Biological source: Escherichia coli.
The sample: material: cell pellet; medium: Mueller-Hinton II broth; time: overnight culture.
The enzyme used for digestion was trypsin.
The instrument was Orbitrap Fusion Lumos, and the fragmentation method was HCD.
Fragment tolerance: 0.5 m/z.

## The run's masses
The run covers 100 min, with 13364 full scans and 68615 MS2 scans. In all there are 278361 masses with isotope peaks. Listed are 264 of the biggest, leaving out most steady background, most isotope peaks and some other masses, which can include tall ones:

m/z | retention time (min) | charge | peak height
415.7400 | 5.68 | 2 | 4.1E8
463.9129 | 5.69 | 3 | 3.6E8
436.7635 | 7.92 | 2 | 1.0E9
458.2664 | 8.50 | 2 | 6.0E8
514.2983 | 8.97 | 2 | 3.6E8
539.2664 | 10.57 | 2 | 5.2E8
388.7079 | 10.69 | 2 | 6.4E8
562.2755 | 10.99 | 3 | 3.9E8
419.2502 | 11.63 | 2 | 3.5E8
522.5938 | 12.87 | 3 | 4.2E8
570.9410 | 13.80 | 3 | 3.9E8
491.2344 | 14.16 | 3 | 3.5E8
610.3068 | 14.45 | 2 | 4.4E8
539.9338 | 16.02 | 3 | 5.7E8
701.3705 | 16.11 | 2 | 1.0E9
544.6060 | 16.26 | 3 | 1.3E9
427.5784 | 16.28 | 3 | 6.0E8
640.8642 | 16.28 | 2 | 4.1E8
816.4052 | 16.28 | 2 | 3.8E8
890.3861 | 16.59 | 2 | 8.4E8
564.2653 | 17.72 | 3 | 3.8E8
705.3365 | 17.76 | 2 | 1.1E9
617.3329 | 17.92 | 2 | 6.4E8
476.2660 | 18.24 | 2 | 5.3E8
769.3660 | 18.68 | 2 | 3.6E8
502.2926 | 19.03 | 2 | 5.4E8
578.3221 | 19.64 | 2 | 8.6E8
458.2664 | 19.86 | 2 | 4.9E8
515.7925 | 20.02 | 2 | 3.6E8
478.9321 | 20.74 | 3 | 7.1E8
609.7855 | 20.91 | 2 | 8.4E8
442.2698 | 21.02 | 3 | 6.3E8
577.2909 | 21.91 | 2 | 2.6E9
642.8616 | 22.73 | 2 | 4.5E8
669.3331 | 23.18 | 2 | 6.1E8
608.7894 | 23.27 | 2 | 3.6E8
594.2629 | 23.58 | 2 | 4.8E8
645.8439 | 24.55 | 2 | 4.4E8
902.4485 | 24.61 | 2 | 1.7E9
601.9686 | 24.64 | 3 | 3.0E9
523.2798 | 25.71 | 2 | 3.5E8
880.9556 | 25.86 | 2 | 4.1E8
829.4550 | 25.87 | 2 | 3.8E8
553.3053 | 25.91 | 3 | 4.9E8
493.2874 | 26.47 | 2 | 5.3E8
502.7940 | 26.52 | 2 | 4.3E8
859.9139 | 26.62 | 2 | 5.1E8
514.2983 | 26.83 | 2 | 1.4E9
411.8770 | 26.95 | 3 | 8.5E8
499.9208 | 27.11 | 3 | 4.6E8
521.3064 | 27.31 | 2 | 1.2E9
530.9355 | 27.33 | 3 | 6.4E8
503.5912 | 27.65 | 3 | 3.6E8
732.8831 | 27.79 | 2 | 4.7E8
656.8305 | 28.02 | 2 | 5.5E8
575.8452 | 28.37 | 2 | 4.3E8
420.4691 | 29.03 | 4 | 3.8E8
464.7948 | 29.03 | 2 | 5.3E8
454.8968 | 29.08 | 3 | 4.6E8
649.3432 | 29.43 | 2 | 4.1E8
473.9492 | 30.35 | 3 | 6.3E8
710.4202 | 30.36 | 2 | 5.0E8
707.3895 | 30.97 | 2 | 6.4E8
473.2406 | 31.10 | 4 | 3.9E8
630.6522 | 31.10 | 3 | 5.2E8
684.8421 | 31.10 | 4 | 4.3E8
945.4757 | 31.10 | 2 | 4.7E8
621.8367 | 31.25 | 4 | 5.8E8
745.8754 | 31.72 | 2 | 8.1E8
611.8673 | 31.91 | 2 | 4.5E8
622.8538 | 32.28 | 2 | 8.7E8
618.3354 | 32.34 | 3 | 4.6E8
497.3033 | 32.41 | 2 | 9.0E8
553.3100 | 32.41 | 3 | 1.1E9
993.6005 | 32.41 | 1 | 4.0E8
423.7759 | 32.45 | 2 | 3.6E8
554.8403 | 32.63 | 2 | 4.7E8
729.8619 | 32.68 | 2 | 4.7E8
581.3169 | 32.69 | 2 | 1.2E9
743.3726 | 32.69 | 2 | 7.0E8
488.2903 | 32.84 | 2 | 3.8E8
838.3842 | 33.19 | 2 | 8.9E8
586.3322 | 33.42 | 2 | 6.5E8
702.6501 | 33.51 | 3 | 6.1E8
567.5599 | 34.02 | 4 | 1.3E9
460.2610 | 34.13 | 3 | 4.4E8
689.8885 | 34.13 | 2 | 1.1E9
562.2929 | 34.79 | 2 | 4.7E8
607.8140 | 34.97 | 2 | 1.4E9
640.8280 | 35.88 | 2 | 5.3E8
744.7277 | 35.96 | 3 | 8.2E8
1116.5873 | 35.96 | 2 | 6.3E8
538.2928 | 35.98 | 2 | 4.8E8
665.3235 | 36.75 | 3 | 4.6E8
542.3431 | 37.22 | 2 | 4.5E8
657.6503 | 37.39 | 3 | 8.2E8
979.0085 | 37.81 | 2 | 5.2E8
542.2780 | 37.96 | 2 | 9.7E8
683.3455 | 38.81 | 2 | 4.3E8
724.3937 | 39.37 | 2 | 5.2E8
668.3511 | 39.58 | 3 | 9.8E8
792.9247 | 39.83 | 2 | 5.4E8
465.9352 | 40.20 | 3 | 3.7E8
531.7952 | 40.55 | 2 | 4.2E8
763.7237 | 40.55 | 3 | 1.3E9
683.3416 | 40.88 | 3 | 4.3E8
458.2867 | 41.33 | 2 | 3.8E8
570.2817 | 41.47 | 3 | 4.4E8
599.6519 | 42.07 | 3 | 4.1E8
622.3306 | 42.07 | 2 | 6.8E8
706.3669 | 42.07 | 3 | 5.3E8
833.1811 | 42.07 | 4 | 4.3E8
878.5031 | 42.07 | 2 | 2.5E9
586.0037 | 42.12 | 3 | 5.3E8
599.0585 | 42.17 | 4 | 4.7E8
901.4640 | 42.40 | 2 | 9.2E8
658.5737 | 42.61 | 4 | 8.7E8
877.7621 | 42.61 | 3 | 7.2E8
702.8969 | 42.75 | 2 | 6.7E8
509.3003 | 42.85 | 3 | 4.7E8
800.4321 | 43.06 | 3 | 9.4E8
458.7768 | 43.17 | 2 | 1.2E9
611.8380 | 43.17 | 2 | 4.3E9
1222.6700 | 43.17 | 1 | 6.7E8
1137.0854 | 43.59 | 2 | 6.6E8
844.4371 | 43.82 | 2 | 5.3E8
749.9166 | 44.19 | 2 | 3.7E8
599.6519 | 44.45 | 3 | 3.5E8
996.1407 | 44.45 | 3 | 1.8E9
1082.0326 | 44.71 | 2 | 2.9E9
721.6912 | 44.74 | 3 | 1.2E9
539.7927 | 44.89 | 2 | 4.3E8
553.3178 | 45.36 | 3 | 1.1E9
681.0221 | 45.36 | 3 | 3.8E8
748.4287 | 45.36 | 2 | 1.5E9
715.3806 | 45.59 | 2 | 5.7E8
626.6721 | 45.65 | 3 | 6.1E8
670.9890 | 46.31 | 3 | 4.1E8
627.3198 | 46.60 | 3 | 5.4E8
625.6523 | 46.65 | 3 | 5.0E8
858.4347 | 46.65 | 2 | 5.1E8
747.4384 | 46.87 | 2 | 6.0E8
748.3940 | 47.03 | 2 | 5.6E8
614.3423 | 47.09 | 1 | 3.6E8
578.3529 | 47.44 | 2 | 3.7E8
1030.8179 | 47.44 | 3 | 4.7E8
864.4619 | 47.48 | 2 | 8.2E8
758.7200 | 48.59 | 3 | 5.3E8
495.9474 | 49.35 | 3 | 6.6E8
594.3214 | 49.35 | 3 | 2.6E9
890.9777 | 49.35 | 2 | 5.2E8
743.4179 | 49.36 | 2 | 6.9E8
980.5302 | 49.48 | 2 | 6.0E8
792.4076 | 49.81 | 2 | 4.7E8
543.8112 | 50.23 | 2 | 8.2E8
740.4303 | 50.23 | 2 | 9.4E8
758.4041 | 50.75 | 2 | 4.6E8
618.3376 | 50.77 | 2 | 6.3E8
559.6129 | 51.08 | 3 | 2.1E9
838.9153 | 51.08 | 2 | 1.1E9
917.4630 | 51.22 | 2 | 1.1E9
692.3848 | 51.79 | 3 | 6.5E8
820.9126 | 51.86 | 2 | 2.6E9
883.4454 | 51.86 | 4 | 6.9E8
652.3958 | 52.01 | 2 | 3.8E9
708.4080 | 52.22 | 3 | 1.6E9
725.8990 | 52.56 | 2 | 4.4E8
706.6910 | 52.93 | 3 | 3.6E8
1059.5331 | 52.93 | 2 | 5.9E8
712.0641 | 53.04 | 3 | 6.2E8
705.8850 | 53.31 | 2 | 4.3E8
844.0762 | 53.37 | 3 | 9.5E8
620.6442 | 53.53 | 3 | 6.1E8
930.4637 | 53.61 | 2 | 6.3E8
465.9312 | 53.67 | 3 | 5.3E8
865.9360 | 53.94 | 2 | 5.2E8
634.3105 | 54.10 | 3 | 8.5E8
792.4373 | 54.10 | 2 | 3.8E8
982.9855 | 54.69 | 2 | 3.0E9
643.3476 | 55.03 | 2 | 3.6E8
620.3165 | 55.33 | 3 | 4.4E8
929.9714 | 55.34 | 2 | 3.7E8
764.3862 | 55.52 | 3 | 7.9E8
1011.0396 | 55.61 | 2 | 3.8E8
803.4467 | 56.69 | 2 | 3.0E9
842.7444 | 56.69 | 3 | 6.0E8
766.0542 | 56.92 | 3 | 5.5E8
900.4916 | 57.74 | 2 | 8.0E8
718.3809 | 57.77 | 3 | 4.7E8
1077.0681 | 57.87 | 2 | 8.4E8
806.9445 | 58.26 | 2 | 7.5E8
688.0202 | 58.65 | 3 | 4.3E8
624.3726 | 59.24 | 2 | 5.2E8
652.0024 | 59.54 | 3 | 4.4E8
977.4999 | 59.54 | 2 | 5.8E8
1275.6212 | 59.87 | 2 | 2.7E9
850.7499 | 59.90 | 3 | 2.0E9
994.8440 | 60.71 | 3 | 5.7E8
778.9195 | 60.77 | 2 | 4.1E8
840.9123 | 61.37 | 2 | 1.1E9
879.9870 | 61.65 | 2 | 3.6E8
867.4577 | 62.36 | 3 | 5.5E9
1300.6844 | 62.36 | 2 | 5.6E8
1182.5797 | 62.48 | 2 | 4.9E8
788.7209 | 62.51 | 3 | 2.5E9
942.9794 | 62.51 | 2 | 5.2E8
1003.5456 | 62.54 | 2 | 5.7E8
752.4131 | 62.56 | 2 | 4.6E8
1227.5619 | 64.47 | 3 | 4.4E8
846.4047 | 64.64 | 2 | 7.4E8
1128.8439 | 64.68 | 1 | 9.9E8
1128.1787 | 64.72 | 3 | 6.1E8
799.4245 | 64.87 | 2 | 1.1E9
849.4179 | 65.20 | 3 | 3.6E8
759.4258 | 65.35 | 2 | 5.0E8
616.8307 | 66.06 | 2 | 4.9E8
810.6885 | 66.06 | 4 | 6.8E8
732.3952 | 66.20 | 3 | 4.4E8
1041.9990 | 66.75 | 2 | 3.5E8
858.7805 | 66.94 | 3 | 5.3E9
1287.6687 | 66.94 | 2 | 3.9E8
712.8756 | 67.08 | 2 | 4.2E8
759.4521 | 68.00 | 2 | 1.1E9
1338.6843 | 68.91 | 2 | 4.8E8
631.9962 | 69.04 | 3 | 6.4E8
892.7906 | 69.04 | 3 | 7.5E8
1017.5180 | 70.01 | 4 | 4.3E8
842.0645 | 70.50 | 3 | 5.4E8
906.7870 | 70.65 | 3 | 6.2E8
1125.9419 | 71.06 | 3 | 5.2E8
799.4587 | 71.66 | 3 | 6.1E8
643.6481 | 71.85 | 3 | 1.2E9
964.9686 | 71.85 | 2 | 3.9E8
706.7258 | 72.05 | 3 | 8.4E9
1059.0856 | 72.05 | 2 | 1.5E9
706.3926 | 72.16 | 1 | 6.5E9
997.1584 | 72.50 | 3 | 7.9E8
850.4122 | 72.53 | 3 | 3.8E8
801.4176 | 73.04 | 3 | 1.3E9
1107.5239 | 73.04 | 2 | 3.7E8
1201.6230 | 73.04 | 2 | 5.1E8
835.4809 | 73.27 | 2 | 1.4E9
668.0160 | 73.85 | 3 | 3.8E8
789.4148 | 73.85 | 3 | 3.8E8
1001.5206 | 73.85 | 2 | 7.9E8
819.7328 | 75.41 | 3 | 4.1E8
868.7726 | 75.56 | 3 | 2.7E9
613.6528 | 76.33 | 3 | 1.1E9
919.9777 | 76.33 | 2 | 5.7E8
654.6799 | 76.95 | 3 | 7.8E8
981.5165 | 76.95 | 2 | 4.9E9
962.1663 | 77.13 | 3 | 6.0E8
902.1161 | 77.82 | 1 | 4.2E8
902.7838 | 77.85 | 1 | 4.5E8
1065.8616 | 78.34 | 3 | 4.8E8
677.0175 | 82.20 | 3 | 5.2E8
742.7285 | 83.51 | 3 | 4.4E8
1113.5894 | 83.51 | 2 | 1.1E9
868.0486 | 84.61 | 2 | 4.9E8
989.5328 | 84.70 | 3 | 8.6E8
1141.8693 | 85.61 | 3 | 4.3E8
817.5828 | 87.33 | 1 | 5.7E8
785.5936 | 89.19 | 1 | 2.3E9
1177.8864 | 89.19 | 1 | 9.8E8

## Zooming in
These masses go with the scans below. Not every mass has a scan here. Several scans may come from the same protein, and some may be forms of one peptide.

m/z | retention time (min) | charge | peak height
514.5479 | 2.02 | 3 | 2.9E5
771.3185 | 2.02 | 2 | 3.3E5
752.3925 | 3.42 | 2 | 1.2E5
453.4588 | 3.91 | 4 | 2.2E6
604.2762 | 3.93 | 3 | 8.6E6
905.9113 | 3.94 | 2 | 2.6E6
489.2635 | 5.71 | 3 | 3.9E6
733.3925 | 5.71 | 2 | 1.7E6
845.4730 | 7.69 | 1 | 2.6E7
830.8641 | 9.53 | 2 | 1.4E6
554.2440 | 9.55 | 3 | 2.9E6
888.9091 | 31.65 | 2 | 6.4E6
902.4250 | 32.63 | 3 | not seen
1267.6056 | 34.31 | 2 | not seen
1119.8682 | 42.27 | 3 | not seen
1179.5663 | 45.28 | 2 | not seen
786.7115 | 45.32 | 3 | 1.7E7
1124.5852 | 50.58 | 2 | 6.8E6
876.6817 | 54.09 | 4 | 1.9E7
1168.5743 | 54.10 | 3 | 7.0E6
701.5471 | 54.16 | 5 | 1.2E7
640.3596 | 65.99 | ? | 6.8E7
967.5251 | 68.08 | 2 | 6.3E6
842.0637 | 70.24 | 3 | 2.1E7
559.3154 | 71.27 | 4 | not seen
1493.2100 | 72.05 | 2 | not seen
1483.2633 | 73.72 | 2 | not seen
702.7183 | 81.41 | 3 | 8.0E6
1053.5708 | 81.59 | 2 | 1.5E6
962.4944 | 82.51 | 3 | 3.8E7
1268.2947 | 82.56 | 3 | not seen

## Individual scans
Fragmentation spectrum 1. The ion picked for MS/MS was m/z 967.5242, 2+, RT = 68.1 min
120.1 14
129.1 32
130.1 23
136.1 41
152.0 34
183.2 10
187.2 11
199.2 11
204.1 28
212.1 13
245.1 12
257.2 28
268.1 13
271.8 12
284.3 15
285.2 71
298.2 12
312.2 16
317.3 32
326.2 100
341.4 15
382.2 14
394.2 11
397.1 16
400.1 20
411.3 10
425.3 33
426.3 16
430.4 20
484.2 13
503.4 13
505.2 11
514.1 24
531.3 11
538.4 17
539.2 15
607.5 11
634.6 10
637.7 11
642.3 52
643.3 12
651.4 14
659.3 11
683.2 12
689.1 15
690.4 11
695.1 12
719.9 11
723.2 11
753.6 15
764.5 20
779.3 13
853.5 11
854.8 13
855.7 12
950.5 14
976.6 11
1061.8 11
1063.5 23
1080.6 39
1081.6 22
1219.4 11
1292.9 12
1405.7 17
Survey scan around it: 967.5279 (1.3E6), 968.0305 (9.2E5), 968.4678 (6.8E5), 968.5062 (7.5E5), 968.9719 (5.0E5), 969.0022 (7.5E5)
Best hit: HFDNQPIDLPLDVLLGK, very strong, 99%
Protein: Phosphoribosylformylglycinamidine synthase (purL, Q8XA46)
Ions assigned: b2 at 285.2, b5 at 642.3, b9 at 1080.6, y1-H2O at 129.1, y3 at 317.3, a2 at 257.2, y2 at 204.1, b4 at 514.1, b9-NH3 at 1063.5, b9 M+1 at 1081.6, b3 at 400.1, y4 at 430.4, b12 at 1405.7, imm F at 120.1, b3-H2O at 382.2, b8-NH3 at 950.5, y12 at 1292.9, b5 M+1 at 643.3, y2-NH3 at 187.2

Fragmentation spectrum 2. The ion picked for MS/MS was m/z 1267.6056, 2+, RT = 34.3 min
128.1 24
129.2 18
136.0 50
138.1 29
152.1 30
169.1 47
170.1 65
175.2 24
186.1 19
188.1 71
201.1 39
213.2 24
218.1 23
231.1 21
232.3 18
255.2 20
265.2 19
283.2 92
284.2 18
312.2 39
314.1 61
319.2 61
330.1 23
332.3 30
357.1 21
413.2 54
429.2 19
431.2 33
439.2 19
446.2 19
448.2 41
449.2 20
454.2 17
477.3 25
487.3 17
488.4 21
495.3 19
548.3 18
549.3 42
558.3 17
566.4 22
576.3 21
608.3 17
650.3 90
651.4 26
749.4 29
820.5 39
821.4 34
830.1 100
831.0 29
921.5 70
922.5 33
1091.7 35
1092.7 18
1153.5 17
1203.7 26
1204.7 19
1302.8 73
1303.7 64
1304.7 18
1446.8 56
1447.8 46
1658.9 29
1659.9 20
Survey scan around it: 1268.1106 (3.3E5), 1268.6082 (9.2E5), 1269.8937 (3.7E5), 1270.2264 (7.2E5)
Best hit: VTETYPANPN[Deamidated]GSPNGITAVTTESGR, very weak, 30% or VTETYPANPNGSPN[Deamidated]GITAVTTESGR, very weak, 10%
Positional isomers that this scan does not fully resolve.
Protein: Phosphoribosylformylglycinamidine synthase (purL, Q8XA46), if the peptide is right
Ions assigned (best match): y17++ at 830.1, y6 at 650.3, y13 at 1302.8, y9 at 921.5, y13 M+1 at 1303.7, y3 at 319.2, y15 at 1446.8, b4-H2O at 413.2, imm Y at 136.0, y15 M+1 at 1447.8, y5 at 549.3, y4 at 448.2, b2 at 201.1, b3-H2O at 312.2, y8 at 820.5, y11 at 1091.7, y9 M+1 at 922.5, b4 at 431.2, y17 at 1658.9, y7 at 749.4, y6 M+1 at 651.4, y1 at 175.2, b3 at 330.1, a5 at 566.4, b5-H2O at 576.3, y17 M+1 at 1659.9, y11 M+1 at 1092.7

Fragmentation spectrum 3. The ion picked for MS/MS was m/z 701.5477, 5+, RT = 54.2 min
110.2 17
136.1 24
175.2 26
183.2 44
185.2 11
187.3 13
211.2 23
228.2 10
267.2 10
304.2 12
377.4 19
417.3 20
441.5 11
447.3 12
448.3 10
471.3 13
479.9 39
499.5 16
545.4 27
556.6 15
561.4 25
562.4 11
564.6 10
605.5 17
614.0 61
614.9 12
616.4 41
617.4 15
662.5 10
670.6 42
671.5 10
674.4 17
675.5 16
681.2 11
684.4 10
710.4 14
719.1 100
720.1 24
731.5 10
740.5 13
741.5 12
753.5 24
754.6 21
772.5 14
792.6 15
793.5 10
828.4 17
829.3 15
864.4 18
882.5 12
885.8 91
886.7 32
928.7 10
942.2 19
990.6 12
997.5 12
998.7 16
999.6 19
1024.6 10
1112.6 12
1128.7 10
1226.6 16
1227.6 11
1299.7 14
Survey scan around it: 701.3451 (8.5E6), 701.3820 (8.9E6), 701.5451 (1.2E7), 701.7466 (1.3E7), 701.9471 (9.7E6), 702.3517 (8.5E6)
Best hit: LPVHNIYAEYVHFADLNAPLNDDEHAQLER, very strong, 99%
Protein: Phosphoribosylformylglycinamidine synthase (purL, Q8XA46)
Ions assigned: b12++ or y12++ at 719.1, b15++ at 885.8, y10++ at 614.0, a2 at 183.2, y11++ at 670.6, y5 at 616.4, y4 at 545.4, y1 at 175.2, b5 at 561.4, y6 at 753.5, imm Y at 136.1, b2 at 211.2, y3 at 417.3, b16++ at 942.2, y6++ at 377.4, imm H at 110.2, b6 at 674.4, y8++ at 499.5, y10 at 1226.6, y5 M+1 at 617.4, b13++ at 792.6, b11 at 1299.7, y9 at 1112.6, y2 at 304.2, y7 at 882.5, y8 at 997.5, b4 at 447.3, y10 M+1 at 1227.6, b5 M+1 at 562.4

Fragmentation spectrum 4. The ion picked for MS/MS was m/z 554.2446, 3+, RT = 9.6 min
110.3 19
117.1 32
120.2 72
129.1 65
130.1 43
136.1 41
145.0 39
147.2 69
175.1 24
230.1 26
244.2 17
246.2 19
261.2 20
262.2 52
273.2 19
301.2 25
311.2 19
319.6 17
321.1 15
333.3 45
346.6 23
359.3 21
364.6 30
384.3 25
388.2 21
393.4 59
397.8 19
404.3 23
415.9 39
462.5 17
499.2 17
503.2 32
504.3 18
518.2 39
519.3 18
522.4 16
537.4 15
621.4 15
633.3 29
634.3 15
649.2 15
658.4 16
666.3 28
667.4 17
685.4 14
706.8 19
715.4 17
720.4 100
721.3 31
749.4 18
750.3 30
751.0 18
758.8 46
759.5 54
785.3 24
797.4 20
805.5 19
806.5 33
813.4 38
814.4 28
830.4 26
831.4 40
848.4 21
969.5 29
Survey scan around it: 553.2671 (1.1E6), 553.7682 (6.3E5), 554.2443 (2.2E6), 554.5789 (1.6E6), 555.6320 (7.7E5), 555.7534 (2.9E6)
Best hit: GSSDRYFQSDNAADK, very strong, 99%
Protein: Inosine-5'-monophosphate dehydrogenase (guaB, P0ADG8)
Ions assigned: y7 at 720.4, imm F at 120.2, y1 at 147.2, y1-H2O at 129.1, y2 at 262.2, y13++ at 758.8, y3 at 333.3, imm Y at 136.1, b2 at 145.0, y5 at 518.2, b7 at 813.4, b5 at 503.2, a2 at 117.1, y7 M+1 at 721.3, y6 at 633.3, b6 at 666.3, y8-H2O at 830.4, y4 at 404.3, y8 at 848.4, y12++ at 715.4, b8-H2O++ at 462.5, y6 M+1 at 634.3

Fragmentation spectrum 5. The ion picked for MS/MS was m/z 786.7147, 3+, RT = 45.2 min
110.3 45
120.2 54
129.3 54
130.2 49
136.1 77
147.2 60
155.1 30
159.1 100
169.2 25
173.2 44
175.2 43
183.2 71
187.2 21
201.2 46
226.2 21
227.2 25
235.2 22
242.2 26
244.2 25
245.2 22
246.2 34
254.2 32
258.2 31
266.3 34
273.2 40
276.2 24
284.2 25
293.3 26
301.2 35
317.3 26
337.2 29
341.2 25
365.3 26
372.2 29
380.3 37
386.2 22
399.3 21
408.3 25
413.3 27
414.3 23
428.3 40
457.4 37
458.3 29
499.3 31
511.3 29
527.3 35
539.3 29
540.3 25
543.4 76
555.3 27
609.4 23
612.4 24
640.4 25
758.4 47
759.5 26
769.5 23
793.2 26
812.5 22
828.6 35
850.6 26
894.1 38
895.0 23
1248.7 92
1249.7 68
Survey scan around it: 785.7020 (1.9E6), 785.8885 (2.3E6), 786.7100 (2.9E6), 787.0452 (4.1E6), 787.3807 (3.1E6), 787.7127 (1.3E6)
Best hit: LSANWMAAAGHPGEDAGLYEAVK, very strong, 99%
Protein: Phosphoribosylformylglycinamidine synthase (purL, Q8XA46)
Ions assigned: imm W at 159.1, y12 at 1248.7, imm Y at 136.1, y12 M+1 at 1249.7, y1 at 147.2, b2 at 201.2, imm H at 110.3, a2 at 173.2, y18++ at 894.1, y17++ at 828.6, y2 at 246.2, b5-NH3 at 555.3, y8 at 850.6, y16++ at 793.2, y3 at 317.3, a3 at 244.2, y5 at 609.4, b4 at 386.2

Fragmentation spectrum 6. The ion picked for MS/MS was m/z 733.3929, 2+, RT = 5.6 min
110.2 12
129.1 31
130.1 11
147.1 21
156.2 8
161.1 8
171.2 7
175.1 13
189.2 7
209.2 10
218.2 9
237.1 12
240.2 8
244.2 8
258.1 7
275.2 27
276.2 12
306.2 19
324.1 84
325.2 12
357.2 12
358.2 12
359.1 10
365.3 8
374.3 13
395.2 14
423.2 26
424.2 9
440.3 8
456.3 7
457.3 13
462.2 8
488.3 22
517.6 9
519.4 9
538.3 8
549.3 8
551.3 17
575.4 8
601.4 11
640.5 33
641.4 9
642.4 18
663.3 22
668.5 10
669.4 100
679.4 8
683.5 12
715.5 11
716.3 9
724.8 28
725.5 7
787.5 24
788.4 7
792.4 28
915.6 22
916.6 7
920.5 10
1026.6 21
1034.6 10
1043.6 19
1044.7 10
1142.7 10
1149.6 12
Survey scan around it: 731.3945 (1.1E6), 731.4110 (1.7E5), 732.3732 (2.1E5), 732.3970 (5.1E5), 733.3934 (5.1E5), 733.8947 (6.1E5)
Best hit: ADHVQKGEINVGAK, very strong, 99%
Protein: Phosphoribosylformylglycinamidine synthase (purL, Q8XA46)
Ions assigned: b3 at 324.1, y12++ at 640.5, y1-H2O at 129.1, y3 at 275.2, b4 at 423.2, y8 at 787.5, y9 at 915.6, y5 at 488.3, y1 at 147.1, y10-NH3 at 1026.6, b3-H2O at 306.2, y10 at 1043.6, b5 at 551.3, a4 at 395.2, y4 at 374.3, imm H at 110.2, y4-NH3 at 357.2, y6 at 601.4, y10 M+1 at 1044.7, y11 at 1142.7, y2 at 218.2, b4 M+1 at 424.2, b6 at 679.4, y3-NH3 at 258.1, y9 M+1 at 916.6, y8 M+1 at 788.4

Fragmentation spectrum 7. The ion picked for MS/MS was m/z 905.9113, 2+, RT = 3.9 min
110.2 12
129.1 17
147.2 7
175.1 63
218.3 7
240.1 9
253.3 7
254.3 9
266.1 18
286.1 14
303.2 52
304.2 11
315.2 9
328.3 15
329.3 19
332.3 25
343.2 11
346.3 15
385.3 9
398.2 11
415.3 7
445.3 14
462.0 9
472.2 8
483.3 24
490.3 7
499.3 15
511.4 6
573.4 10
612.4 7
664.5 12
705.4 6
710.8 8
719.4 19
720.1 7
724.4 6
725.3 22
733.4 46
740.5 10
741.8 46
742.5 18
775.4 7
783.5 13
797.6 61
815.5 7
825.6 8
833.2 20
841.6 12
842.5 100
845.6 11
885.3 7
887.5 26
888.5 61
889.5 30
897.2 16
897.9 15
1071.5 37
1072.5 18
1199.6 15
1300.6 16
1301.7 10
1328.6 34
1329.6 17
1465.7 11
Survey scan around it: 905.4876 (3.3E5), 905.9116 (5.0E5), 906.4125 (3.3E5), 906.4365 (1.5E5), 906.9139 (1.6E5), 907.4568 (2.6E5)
Best hit: LRDNPEC[Carbamidomethyl]ADQEHQAK, very strong, 99%
Protein: Phosphoribosylformylglycinamidine synthase (purL, Q8XA46)
Ions assigned: b13++ at 797.6, b12++ at 733.4, b9 at 1071.5, b11 at 1328.6, y4 at 483.3, b6 at 725.3, b14++ at 833.2, y3-NH3 at 329.3, b9 M+1 at 1072.5, y1-H2O at 129.1, b11 M+1 at 1329.6, a11 at 1300.6, precursor-H2O++ at 897.2, b10 at 1199.6, b4 at 499.3, y3 at 346.3, y3-H2O at 328.3, imm H at 110.2, b12 at 1465.7, y6 at 740.5, b3 at 385.3, b7 at 885.3, b2-NH3 at 253.3, y5 at 612.4, y2 at 218.3, y1 at 147.2, b12-H2O++ at 724.4

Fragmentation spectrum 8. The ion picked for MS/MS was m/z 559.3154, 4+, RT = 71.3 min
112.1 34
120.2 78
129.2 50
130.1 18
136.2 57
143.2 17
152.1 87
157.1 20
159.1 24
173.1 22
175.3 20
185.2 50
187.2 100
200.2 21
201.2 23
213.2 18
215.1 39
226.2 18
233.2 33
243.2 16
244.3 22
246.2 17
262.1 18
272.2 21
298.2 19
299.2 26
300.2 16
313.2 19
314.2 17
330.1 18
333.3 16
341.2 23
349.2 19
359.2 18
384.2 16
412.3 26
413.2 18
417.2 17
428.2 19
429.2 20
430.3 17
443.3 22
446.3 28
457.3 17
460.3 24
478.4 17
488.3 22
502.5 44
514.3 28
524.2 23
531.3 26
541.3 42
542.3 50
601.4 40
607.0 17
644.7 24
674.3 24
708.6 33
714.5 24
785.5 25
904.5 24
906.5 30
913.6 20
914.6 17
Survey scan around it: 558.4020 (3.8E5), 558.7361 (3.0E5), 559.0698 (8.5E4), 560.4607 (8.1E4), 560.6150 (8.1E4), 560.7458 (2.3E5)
Best hit: DVAQLKGFYDAIQALVAQRK, strong, 95%
Protein: Phosphoribosylformylglycinamidine synthase (purL, Q8XA46)
Ions assigned: a2 at 187.2, y2++ at 152.1, imm F at 120.2, imm Y at 136.2, y1-H2O at 129.2, y4 at 502.5, y5 at 601.4, b2 at 215.1, y7 at 785.5, y18+++ at 674.3, y6 at 714.5, y8 at 913.6, y11++ at 607.0

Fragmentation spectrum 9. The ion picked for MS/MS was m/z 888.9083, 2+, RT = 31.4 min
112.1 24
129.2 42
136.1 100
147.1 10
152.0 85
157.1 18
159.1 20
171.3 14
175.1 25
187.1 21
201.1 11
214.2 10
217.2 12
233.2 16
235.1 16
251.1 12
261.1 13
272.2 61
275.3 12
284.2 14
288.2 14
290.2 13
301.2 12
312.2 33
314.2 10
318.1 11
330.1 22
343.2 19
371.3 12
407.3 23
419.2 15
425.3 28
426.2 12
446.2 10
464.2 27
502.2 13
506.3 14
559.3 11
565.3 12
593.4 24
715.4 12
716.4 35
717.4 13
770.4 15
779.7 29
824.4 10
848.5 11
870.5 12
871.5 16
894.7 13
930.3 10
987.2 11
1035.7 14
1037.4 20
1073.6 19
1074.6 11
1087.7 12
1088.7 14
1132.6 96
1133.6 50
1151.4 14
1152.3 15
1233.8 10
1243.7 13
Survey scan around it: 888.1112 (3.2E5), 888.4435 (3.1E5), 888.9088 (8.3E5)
Best hit: YSGSSYPFPTTSETPR, strong, 90%
Protein: Type 1 fimbrin D-mannose specific adhesin (fimH, P08191)
Ions assigned: y10 at 1132.6, y2 at 272.2, y10 M+1 at 1133.6, b5-H2O at 464.2, y1 at 175.1, y1-H2O at 157.1, b8-H2O or y8-NH3 at 871.5, b2-H2O at 233.2, y9 at 1035.7, b3-H2O at 290.2, y4 at 502.2, b2 at 251.1, y8-H2O at 870.5

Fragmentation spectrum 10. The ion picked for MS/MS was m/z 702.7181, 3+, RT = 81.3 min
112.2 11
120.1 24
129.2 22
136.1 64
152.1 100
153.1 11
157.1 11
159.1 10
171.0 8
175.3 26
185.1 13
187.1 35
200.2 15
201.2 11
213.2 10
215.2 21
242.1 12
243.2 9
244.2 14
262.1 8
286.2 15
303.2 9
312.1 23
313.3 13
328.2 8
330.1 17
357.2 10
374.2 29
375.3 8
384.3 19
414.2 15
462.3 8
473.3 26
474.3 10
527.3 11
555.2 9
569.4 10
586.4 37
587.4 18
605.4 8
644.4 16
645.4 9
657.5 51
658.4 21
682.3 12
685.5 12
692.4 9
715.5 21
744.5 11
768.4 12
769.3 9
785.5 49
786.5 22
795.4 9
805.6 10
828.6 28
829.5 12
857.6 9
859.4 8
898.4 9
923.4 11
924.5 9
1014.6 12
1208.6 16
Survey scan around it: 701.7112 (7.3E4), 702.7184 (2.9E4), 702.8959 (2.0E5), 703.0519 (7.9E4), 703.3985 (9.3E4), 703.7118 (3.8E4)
Compared with scan 8, this peptide measures about 128.10 Da lighter. Shared peaks include scan 8's b2. Shifted by that mass: that scan's y4 to 374.2 (y3 here), y5 to 473.3 (y4 here), y6 to 586.4 (y5 here), y7 to 657.5 (y6 here), y8 to 785.5 (y7 here).
Best hit: DVAQLKGFYDAIQALVAQR, very strong, 99%
Protein: Phosphoribosylformylglycinamidine synthase (purL, Q8XA46)
Ions assigned: y2++ at 152.1, imm Y at 136.1, y6 at 657.5, y7 at 785.5, y5 at 586.4, a2 at 187.1, y3 at 374.2, y4 at 473.3, y1 at 175.3, imm F at 120.1, y7 M+1 at 786.5, b2 at 215.2, y6 M+1 at 658.4, y5 M+1 at 587.4, b11 at 1208.6, b4 at 414.2, b3 at 286.2, y7-NH3 at 768.4, b5 at 527.3, y1-H2O at 157.1, y4 M+1 at 474.3, b10++ or y5-NH3 at 569.4, y2 at 303.2, y3 M+1 at 375.3, b6++ at 328.2

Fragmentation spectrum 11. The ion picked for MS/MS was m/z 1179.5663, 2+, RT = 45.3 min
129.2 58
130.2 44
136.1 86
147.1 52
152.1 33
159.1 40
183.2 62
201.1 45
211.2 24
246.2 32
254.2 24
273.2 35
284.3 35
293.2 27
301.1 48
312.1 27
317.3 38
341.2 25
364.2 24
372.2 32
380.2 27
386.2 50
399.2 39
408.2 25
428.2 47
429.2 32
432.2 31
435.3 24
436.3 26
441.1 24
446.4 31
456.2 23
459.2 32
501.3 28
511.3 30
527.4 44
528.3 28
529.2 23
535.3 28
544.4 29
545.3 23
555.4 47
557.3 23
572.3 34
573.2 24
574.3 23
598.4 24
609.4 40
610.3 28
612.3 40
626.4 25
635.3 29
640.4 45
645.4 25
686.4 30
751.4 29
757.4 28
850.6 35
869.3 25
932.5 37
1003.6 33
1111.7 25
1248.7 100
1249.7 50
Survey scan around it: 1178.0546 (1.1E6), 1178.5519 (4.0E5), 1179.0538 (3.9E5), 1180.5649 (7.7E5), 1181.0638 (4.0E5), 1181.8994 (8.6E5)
Same neutral mass as scan 5, at another charge and at about the same time. Shared peaks include that scan's b2, b4, y1, y2, y3, y5, y8 and y12.
Best hit: LSANWMAAAGHPGEDAGLYEAVK, very strong, 99%
Protein: Phosphoribosylformylglycinamidine synthase (purL, Q8XA46)
Ions assigned: y12 at 1248.7, imm Y at 136.1, b2-H2O at 183.2, y1-H2O at 129.2, y1 at 147.1, y12 M+1 at 1249.7, b4 at 386.2, b2 at 201.1, imm W at 159.1, y5 at 609.4, y3 at 317.3, y8 at 850.6, b5 at 572.3, y2 at 246.2, y4 at 446.4, b6-NH3 at 686.4, a5 at 544.4, b7-NH3 or y15++ at 757.4, b3-H2O at 254.2

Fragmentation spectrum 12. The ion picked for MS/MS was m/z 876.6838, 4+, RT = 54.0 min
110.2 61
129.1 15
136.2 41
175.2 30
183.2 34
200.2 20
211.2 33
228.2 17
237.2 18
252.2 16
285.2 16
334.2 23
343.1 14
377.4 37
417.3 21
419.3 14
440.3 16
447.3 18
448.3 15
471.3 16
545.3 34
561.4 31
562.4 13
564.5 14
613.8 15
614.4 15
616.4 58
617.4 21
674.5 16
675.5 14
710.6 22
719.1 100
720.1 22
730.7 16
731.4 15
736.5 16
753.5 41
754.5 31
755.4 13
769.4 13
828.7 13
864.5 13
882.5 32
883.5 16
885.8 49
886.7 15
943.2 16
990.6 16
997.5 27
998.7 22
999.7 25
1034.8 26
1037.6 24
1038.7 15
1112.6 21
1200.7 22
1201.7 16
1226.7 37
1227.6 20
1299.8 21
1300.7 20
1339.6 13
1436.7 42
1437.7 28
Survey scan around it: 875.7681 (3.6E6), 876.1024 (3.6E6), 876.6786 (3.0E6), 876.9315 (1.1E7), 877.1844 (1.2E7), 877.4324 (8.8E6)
Same neutral mass as scan 3, at another charge and at about the same time. Recurring here: that scan's y4, y5, y6, y6++, y7, y8, y9 and y10.
Best hit: LPVHNIYAEYVHFADLNAPLNDDEHAQLER, very strong, 99%
Protein: Phosphoribosylformylglycinamidine synthase (purL, Q8XA46)
Ions assigned: b12++ or y12++ at 719.1, imm H at 110.2, y5 at 616.4, b15++ at 885.8, y12 at 1436.7, y6 at 753.5, imm Y at 136.2, y10 at 1226.7, y6++ at 377.4, y4 at 545.3, a2 at 183.2, b2 at 211.2, y7 at 882.5, b5 at 561.4, y1 at 175.2, y12 M+1 at 1437.7, y8 at 997.5, y18++ or b18++ at 1034.8, b9 at 1037.6, b10 at 1200.7, y9 at 1112.6, b11 at 1299.8, y3 at 417.3, y5 M+1 at 617.4, y10 M+1 at 1227.6, b11 M+1 at 1300.7, b4 at 447.3, b10 M+1 at 1201.7, b6 at 674.5, y7 M+1 at 883.5, y6-NH3 at 736.5, b9 M+1 at 1038.7, b7++ or a4 at 419.3, b5 M+1 at 562.4, y11 at 1339.6, y7-H2O at 864.5

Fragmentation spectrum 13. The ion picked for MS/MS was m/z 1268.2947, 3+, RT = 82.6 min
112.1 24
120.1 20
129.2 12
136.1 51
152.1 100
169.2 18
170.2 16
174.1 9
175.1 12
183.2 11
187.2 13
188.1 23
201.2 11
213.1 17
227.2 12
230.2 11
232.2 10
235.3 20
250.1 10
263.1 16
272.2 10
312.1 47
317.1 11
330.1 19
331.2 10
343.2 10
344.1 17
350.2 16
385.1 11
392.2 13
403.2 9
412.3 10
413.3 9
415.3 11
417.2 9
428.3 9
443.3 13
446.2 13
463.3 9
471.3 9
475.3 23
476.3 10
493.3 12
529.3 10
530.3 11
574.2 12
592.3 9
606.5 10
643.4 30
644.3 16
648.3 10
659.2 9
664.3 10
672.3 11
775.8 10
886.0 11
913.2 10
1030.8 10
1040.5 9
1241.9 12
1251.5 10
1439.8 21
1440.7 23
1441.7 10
Best hit: MMETVFFALDDAEQLFAHHQPTPVTSVDLLGQGR selected as M+2, strong, 85%
Protein: Phosphoribosylformylglycinamidine synthase (purL, Q8XA46)
Ions assigned: y6 at 643.4, y14 M+1 at 1440.7, y14 at 1439.8, imm F at 120.1, b2 at 263.1, y6 M+1 at 644.3, b3 at 392.2, b4 at 493.3, b5-H2O at 574.2, y1 at 175.1, y5 at 530.3, y3-NH3 at 343.2, y2 at 232.2, y23++ at 1251.5, y19++ at 1030.8, b5 at 592.3, y4 at 417.2

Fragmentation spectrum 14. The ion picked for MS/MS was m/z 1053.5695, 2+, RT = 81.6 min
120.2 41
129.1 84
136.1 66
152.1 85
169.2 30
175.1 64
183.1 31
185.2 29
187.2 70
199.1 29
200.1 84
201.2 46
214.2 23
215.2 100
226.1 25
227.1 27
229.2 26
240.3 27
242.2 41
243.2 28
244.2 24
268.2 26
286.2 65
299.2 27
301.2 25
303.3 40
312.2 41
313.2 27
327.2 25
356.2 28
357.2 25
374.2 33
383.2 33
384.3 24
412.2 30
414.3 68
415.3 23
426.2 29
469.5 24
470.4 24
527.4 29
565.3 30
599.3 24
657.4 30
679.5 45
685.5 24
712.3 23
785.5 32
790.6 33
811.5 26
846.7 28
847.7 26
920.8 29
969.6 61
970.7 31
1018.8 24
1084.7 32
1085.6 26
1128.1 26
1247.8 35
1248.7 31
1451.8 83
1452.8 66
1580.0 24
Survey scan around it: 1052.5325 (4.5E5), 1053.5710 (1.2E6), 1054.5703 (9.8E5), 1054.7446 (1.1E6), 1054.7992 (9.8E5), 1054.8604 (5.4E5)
Same neutral mass as scan 10, at another charge and at about the same time. Shared peaks include scan 10's b3, b4, b5, y1, y2, y3, y6 and y7.
Best hit: DVAQLKGFYDAIQALVAQR, very strong, 99%
Protein: Phosphoribosylformylglycinamidine synthase (purL, Q8XA46)
Ions assigned: b2 at 215.2, y13 at 1451.8, a2 at 187.2, b4 at 414.3, y13 M+1 at 1452.8, imm Y at 136.1, b3 at 286.2, y1 at 175.1, y9 at 969.6, imm F at 120.2, y2 at 303.3, y11 at 1247.8, y3 at 374.2, y14++ at 790.6, y7 at 785.5, y10 at 1084.7, y11 M+1 at 1248.7, y9 M+1 at 970.7, y6 at 657.4, b5 at 527.4, y3-H2O at 356.2, b3-H2O at 268.2, y10 M+1 at 1085.6, y14 at 1580.0, b4 M+1 at 415.3, b7 at 712.3

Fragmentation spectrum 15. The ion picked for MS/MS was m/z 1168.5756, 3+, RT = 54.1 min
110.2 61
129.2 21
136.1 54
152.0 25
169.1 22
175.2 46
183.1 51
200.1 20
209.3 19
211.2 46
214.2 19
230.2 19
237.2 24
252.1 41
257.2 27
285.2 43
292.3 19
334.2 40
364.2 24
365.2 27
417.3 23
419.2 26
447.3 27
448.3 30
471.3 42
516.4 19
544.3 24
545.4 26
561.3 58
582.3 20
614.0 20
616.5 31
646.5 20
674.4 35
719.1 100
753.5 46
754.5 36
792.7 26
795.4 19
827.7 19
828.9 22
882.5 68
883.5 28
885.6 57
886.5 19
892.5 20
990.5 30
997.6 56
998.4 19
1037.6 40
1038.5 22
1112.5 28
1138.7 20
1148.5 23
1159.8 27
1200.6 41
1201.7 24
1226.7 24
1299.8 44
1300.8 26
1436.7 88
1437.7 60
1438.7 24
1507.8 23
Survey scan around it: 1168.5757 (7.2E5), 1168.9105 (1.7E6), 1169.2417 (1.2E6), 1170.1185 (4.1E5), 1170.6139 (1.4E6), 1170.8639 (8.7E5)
Same neutral mass as scan 12, in a different charge state and at about the same time. Shared peaks include that scan's y3, y4, y5, y6, y7, y8, y9 and y10.
Best hit: LPVHNIYAEYVHFADLNAPLNDDEHAQLER, very strong, 99%
Protein: Phosphoribosylformylglycinamidine synthase (purL, Q8XA46)
Ions assigned: b12++ or y12++ at 719.1, y12 or b12 at 1436.7, y7 at 882.5, imm H at 110.2, b5 at 561.3, b15++ at 885.6, y8 at 997.6, imm Y at 136.1, a2 at 183.1, b2 at 211.2, y1 at 175.2, y6 at 753.5, b11 at 1299.8, b10 at 1200.6, b9 at 1037.6, b6 at 674.4, y5 at 616.5, y9 at 1112.5, y7 M+1 at 883.5, b4 at 447.3, b7++ or a4 at 419.2, b13++ at 792.7, b11 M+1 at 1300.8, y4 at 545.4, y10 at 1226.7, b10 M+1 at 1201.7, b5-NH3 at 544.3, y13 at 1507.8, y3 at 417.3, b9 M+1 at 1038.5, y10++ at 614.0, a6 at 646.5, b3-H2O at 292.3, y8 M+1 at 998.4, y3++ at 209.3

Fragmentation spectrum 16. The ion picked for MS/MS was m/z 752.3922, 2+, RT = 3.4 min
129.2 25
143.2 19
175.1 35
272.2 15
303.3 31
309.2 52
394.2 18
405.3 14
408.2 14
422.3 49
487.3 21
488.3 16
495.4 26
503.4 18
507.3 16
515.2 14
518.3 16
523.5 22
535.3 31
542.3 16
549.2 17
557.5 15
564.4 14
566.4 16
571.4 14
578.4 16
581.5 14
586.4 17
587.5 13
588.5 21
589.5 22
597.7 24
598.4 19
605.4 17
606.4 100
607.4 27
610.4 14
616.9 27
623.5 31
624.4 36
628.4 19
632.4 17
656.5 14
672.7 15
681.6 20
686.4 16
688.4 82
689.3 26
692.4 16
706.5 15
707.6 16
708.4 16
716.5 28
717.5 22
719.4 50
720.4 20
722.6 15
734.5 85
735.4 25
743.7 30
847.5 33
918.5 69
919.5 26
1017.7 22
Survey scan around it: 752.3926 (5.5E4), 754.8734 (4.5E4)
Best hit: AAETNVAKSEAEKR, very strong, 99%
Protein: Galactofuranose-binding protein YtfQ (ytfQ, P39325)
Ions assigned: y8 at 918.5, y6 at 719.4, y1 at 175.1, y7 at 847.5, y2 at 303.3, precursor-H2O++ at 743.7, y11++ at 616.9, y8 M+1 at 919.5, y9 at 1017.7, b5 at 487.3, y12++ at 681.6, y6 M+1 at 720.4, b2 at 143.2, y4 at 503.4, b6 at 586.4, y5 at 632.4, y10++ at 566.4, b3 at 272.2

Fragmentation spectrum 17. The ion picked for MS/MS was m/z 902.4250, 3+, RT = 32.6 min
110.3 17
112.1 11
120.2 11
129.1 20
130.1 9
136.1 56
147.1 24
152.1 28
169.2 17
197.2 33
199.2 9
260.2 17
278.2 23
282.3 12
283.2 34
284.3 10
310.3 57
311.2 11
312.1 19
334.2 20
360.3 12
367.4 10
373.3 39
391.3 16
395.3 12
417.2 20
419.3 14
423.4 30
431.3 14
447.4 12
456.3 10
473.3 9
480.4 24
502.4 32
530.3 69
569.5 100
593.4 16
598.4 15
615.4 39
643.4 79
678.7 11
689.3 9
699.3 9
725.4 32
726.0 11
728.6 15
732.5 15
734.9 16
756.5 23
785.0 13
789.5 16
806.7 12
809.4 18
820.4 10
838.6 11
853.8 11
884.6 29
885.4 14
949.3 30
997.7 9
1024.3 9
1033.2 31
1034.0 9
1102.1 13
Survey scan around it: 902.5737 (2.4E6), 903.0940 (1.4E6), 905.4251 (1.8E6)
Best hit: YFADHETGRYDFHQEPAHILMK, strong, 90%
Protein: Phosphoribosylformylglycinamidine synthase (purL, Q8XA46)
Ions assigned: imm Y at 136.1, y3-H2O at 373.3, a2 at 283.2, b17++ at 1033.2, b15++ at 949.3, y1 at 147.1, y2 at 278.2, y1-H2O at 129.1, y7 at 809.4, y2-H2O at 260.2, b18+++ at 734.9, y3 at 391.3, imm F at 120.2, b11++ at 678.7, b13++ at 820.4, b16++ at 997.7

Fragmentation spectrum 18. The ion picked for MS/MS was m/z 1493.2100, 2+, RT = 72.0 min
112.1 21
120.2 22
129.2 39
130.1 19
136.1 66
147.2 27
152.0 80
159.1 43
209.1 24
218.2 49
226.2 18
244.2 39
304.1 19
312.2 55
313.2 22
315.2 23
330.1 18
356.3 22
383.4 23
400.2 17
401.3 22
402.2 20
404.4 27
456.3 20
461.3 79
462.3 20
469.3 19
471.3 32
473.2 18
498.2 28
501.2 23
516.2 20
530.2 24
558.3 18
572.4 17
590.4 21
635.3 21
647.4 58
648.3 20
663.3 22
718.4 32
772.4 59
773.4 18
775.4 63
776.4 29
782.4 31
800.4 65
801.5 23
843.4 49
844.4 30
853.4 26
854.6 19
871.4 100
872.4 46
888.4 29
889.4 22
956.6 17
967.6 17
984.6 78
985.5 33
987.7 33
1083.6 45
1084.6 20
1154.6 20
Best hit: TGLEDFHALVAC[Carbamidomethyl]GGFSYGDVLGAGEGWAK selected as M+1, very strong, 99%
Protein: Phosphoribosylformylglycinamidine synthase (purL, Q8XA46)
Ions assigned: b8 at 871.4, y4 at 461.3, b9 at 984.6, imm Y at 136.1, b7 at 800.4, y8 at 775.4, a7 at 772.4, y6 at 647.4, y2 at 218.2, a8 at 843.4, b8 M+1 at 872.4, b10 at 1083.6, a3 at 244.2, y1-H2O at 129.2, b9 M+1 at 985.5, y10 at 987.7, y7 at 718.4, b7-H2O at 782.4, y8 M+1 at 776.4, y9 at 888.4, b5-H2O at 498.2, y1 at 147.2, y3 at 404.4, b8-H2O at 853.4, b7 M+1 at 801.5, imm F at 120.2, b6 at 663.3, b4 at 401.3, y5 at 590.4, a6 at 635.3, y4 M+1 at 462.3, b11 at 1154.6, y6 M+1 at 648.3, b5 at 516.2, y5-H2O at 572.4

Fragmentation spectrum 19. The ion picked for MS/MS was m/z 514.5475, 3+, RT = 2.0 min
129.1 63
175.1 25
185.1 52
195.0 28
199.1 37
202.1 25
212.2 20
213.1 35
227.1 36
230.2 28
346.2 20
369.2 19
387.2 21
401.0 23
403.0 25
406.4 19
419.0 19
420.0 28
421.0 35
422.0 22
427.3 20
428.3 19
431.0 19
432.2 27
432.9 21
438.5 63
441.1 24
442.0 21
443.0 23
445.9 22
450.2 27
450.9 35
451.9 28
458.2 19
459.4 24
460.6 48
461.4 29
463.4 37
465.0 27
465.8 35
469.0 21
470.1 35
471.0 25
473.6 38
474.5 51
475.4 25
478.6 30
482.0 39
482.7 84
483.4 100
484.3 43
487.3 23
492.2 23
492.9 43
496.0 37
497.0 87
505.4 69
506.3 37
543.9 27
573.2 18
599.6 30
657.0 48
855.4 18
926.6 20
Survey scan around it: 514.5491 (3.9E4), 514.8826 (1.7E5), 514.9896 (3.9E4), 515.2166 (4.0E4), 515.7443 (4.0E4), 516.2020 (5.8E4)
Against scan 7, the neutral mass is about 269.19 Da lighter. The peaks in common include scan 7's y3 and y4. Shifted by that mass: scan 7's b4 to 230.2 (b2 here).
Best hit: DNPEC[Carbamidomethyl]ADQEHQAK, very strong, 99%
Protein: Phosphoribosylformylglycinamidine synthase (purL, Q8XA46)
Ions assigned: y4 at 483.4, y11+++ at 438.5, y1-H2O at 129.1, y11++ at 657.0, y4 M+1 at 484.3, b8++ at 465.8, b2 at 230.2, y9++ at 543.9, a2 at 202.1, y3 at 346.2, y8 at 926.6, y7 at 855.4

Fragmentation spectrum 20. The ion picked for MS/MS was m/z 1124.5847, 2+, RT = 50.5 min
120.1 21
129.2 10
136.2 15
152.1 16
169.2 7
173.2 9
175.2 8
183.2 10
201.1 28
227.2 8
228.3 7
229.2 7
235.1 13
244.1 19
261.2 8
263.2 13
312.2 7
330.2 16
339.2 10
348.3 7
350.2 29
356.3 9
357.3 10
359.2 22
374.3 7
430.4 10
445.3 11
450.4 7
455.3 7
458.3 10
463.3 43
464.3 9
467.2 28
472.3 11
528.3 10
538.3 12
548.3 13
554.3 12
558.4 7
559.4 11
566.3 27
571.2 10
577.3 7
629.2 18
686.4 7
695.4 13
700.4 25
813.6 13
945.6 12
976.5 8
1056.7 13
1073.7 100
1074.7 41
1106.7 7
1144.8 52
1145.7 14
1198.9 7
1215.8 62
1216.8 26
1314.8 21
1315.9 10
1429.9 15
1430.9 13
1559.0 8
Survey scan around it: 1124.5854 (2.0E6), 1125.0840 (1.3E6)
Best hit: LSFDINEDVAAPYIATGARPK, very strong, 99%
Protein: Phosphoribosylformylglycinamidine synthase (purL, Q8XA46)
Ions assigned: y10 at 1073.7, y12 at 1215.8, y11 at 1144.8, b4 at 463.3, y10 M+1 at 1074.7, b2 at 201.1, y12 M+1 at 1216.8, y7 at 700.4, y13 at 1314.8, imm F at 120.1, y2 at 244.1, b3-H2O at 330.2, imm Y at 136.2, y14 at 1429.9, y11 M+1 at 1145.7, y14 M+1 at 1430.9, y10-NH3 at 1056.7, y8 at 813.6, a5 at 548.3, b4-H2O at 445.3, y13 M+1 at 1315.9, y1-H2O at 129.2, y5 or y10-H2O++ at 528.3, b2-H2O at 183.2, b4 M+1 at 464.3, a2 at 173.2, y15 at 1559.0, y2-NH3 at 227.2, y9 at 976.5, b5-H2O at 558.4, b3 at 348.3

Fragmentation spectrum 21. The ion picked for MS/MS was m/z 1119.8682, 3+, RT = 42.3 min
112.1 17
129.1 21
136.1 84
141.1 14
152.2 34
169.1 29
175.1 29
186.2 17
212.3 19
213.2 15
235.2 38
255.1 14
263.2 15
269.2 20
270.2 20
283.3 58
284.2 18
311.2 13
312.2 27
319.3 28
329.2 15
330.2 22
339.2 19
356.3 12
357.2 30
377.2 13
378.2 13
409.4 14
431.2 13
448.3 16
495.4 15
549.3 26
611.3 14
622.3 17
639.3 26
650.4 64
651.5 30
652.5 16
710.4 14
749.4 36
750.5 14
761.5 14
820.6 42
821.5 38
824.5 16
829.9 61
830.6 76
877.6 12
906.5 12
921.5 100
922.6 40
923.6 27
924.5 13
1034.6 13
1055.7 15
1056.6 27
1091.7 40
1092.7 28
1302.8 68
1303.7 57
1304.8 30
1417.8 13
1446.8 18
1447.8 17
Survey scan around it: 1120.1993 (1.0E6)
Best hit: YVDNFGKVTETYPANPNGSPN[Deamidated]GITAVTTESGR, moderate, 65% or YVDNFGKVTETYPANPN[Deamidated]GSPNGITAVTTESGR, very weak, 30%
Positional isomers that this scan does not fully resolve.
Protein: Phosphoribosylformylglycinamidine synthase (purL, Q8XA46)
Ions assigned (best match): y9 at 921.5, imm Y at 136.1, y6 at 650.4, y17++ at 829.9, y13 at 1303.7, y8 at 820.6, y11 at 1091.7, a2 at 235.2, y7 at 749.4, y13 M+1 at 1304.8, y6 M+1 at 651.5, y1 at 175.1, y11 M+1 at 1092.7, y3 at 319.3, y5 at 549.3, b5 at 639.3, b28-H2O++ at 1446.8, y15 at 1447.8, b5-NH3 at 622.3, b7 at 824.5, y4 at 448.3, b2 at 263.2, a5 at 611.3, y7 M+1 at 750.5, y10 at 1034.6, b3 at 378.2, y4-NH3 at 431.2, b12 at 1417.8, b8-NH3 at 906.5

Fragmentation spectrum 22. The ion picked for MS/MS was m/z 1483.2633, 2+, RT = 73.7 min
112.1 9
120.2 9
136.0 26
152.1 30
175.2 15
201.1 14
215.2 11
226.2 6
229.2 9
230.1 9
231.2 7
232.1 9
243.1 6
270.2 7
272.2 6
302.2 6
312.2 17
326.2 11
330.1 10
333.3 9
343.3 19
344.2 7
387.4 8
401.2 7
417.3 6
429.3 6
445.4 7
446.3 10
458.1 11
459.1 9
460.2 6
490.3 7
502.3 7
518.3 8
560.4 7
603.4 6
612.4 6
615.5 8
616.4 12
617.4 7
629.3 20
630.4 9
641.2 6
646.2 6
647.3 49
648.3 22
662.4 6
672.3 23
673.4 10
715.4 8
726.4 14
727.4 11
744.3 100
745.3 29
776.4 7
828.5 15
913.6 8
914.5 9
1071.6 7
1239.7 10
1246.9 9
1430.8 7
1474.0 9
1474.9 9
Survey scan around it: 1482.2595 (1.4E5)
Best hit: ELTERN[Deamidated]GFAGYPVVTEENELVGIITGR selected as M+1, strong, 85%
Protein: Inosine-5'-monophosphate dehydrogenase (guaB, P0ADG8)
Ions assigned: b6 at 744.3, b6 M+1 at 745.3, imm Y at 136.0, b5 at 629.3, y1 at 175.2, y8 at 828.5, b6-H2O at 726.4, y6 at 616.4, a2 or y2-NH3 at 215.2, b3-H2O at 326.2, b11 at 1239.7, y4 at 446.3, y3 at 333.3, imm F at 120.2, b5 M+1 at 630.4, y2 at 232.1, y23++ at 1246.9, precursor-H2O++ at 1474.0, y7 at 715.4, a4 at 445.4, y10 at 1071.6, y13 at 1430.8, b3 at 344.2, b2-NH3 at 226.2, y4-NH3 at 429.3, b2 at 243.1, b5-NH3 at 612.4

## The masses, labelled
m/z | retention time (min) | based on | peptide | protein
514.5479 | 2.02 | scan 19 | DNPEC[Carbamidomethyl]ADQEHQAK | purL
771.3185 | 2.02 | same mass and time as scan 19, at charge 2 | DNPEC[Carbamidomethyl]ADQEHQAK | purL
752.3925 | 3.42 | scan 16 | AAETNVAKSEAEKR | ytfQ
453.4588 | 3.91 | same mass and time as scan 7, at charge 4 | LRDNPEC[Carbamidomethyl]ADQEHQAK | purL
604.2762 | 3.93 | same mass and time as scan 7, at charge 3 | LRDNPEC[Carbamidomethyl]ADQEHQAK | purL
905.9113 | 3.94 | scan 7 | LRDNPEC[Carbamidomethyl]ADQEHQAK | purL
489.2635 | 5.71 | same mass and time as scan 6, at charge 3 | ADHVQKGEINVGAK | purL
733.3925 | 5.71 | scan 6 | ADHVQKGEINVGAK | purL
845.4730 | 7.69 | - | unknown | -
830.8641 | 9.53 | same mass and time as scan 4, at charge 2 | GSSDRYFQSDNAADK | guaB
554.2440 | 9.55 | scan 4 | GSSDRYFQSDNAADK | guaB
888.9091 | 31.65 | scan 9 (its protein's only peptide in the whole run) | YSGSSYPFPTTSETPR | fimH (rests on one peptide)
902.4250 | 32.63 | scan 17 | YFADHETGRYDFHQEPAHILMK | purL
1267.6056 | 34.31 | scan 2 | VTETYPANPN[Deamidated]GSPNGITAVTTESGR (only a guess) | purL, if the peptide is right
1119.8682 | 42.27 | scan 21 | YVDNFGKVTETYPANPNGSPN[Deamidated]GITAVTTESGR (site uncertain) | purL
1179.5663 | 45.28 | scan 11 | LSANWMAAAGHPGEDAGLYEAVK | purL
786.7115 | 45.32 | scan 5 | LSANWMAAAGHPGEDAGLYEAVK | purL
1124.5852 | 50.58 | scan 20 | LSFDINEDVAAPYIATGARPK | purL
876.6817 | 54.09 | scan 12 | LPVHNIYAEYVHFADLNAPLNDDEHAQLER | purL
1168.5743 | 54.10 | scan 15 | LPVHNIYAEYVHFADLNAPLNDDEHAQLER | purL
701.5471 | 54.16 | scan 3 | LPVHNIYAEYVHFADLNAPLNDDEHAQLER | purL
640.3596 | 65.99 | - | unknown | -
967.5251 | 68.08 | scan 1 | HFDNQPIDLPLDVLLGK | purL
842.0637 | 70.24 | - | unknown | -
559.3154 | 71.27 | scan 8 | DVAQLKGFYDAIQALVAQRK | purL
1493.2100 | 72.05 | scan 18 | TGLEDFHALVAC[Carbamidomethyl]GGFSYGDVLGAGEGWAK selected as M+1 | purL
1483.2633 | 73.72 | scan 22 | ELTERN[Deamidated]GFAGYPVVTEENELVGIITGR selected as M+1 | guaB
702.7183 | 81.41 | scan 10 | DVAQLKGFYDAIQALVAQR | purL
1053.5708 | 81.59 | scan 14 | DVAQLKGFYDAIQALVAQR | purL
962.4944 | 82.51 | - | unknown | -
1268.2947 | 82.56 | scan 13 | MMETVFFALDDAEQLFAHHQPTPVTSVDLLGQGR selected as M+2 | purL

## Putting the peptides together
- Scans 1, 3, 5, 6, 7, 8, 10, 11, 12, 13, 14, 15, 17, 18, 19, 20 and 21: 13 peptides of Phosphoribosylformylglycinamidine synthase (purL, Q8XA46). These scans cover residues 28-57, 135-168, 271-292, 422-435, 592-608, 736-758, 859-878, 995-1009, 1021-1041, 1080-1108 and 1222-1253 of its 1295 residues. Scan 2 may belong here too.
- Scans 4 and 22: 2 peptides of Inosine-5'-monophosphate dehydrogenase (guaB, P0ADG8). These scans cover residues 111-137 and 397-411 of its 488 residues.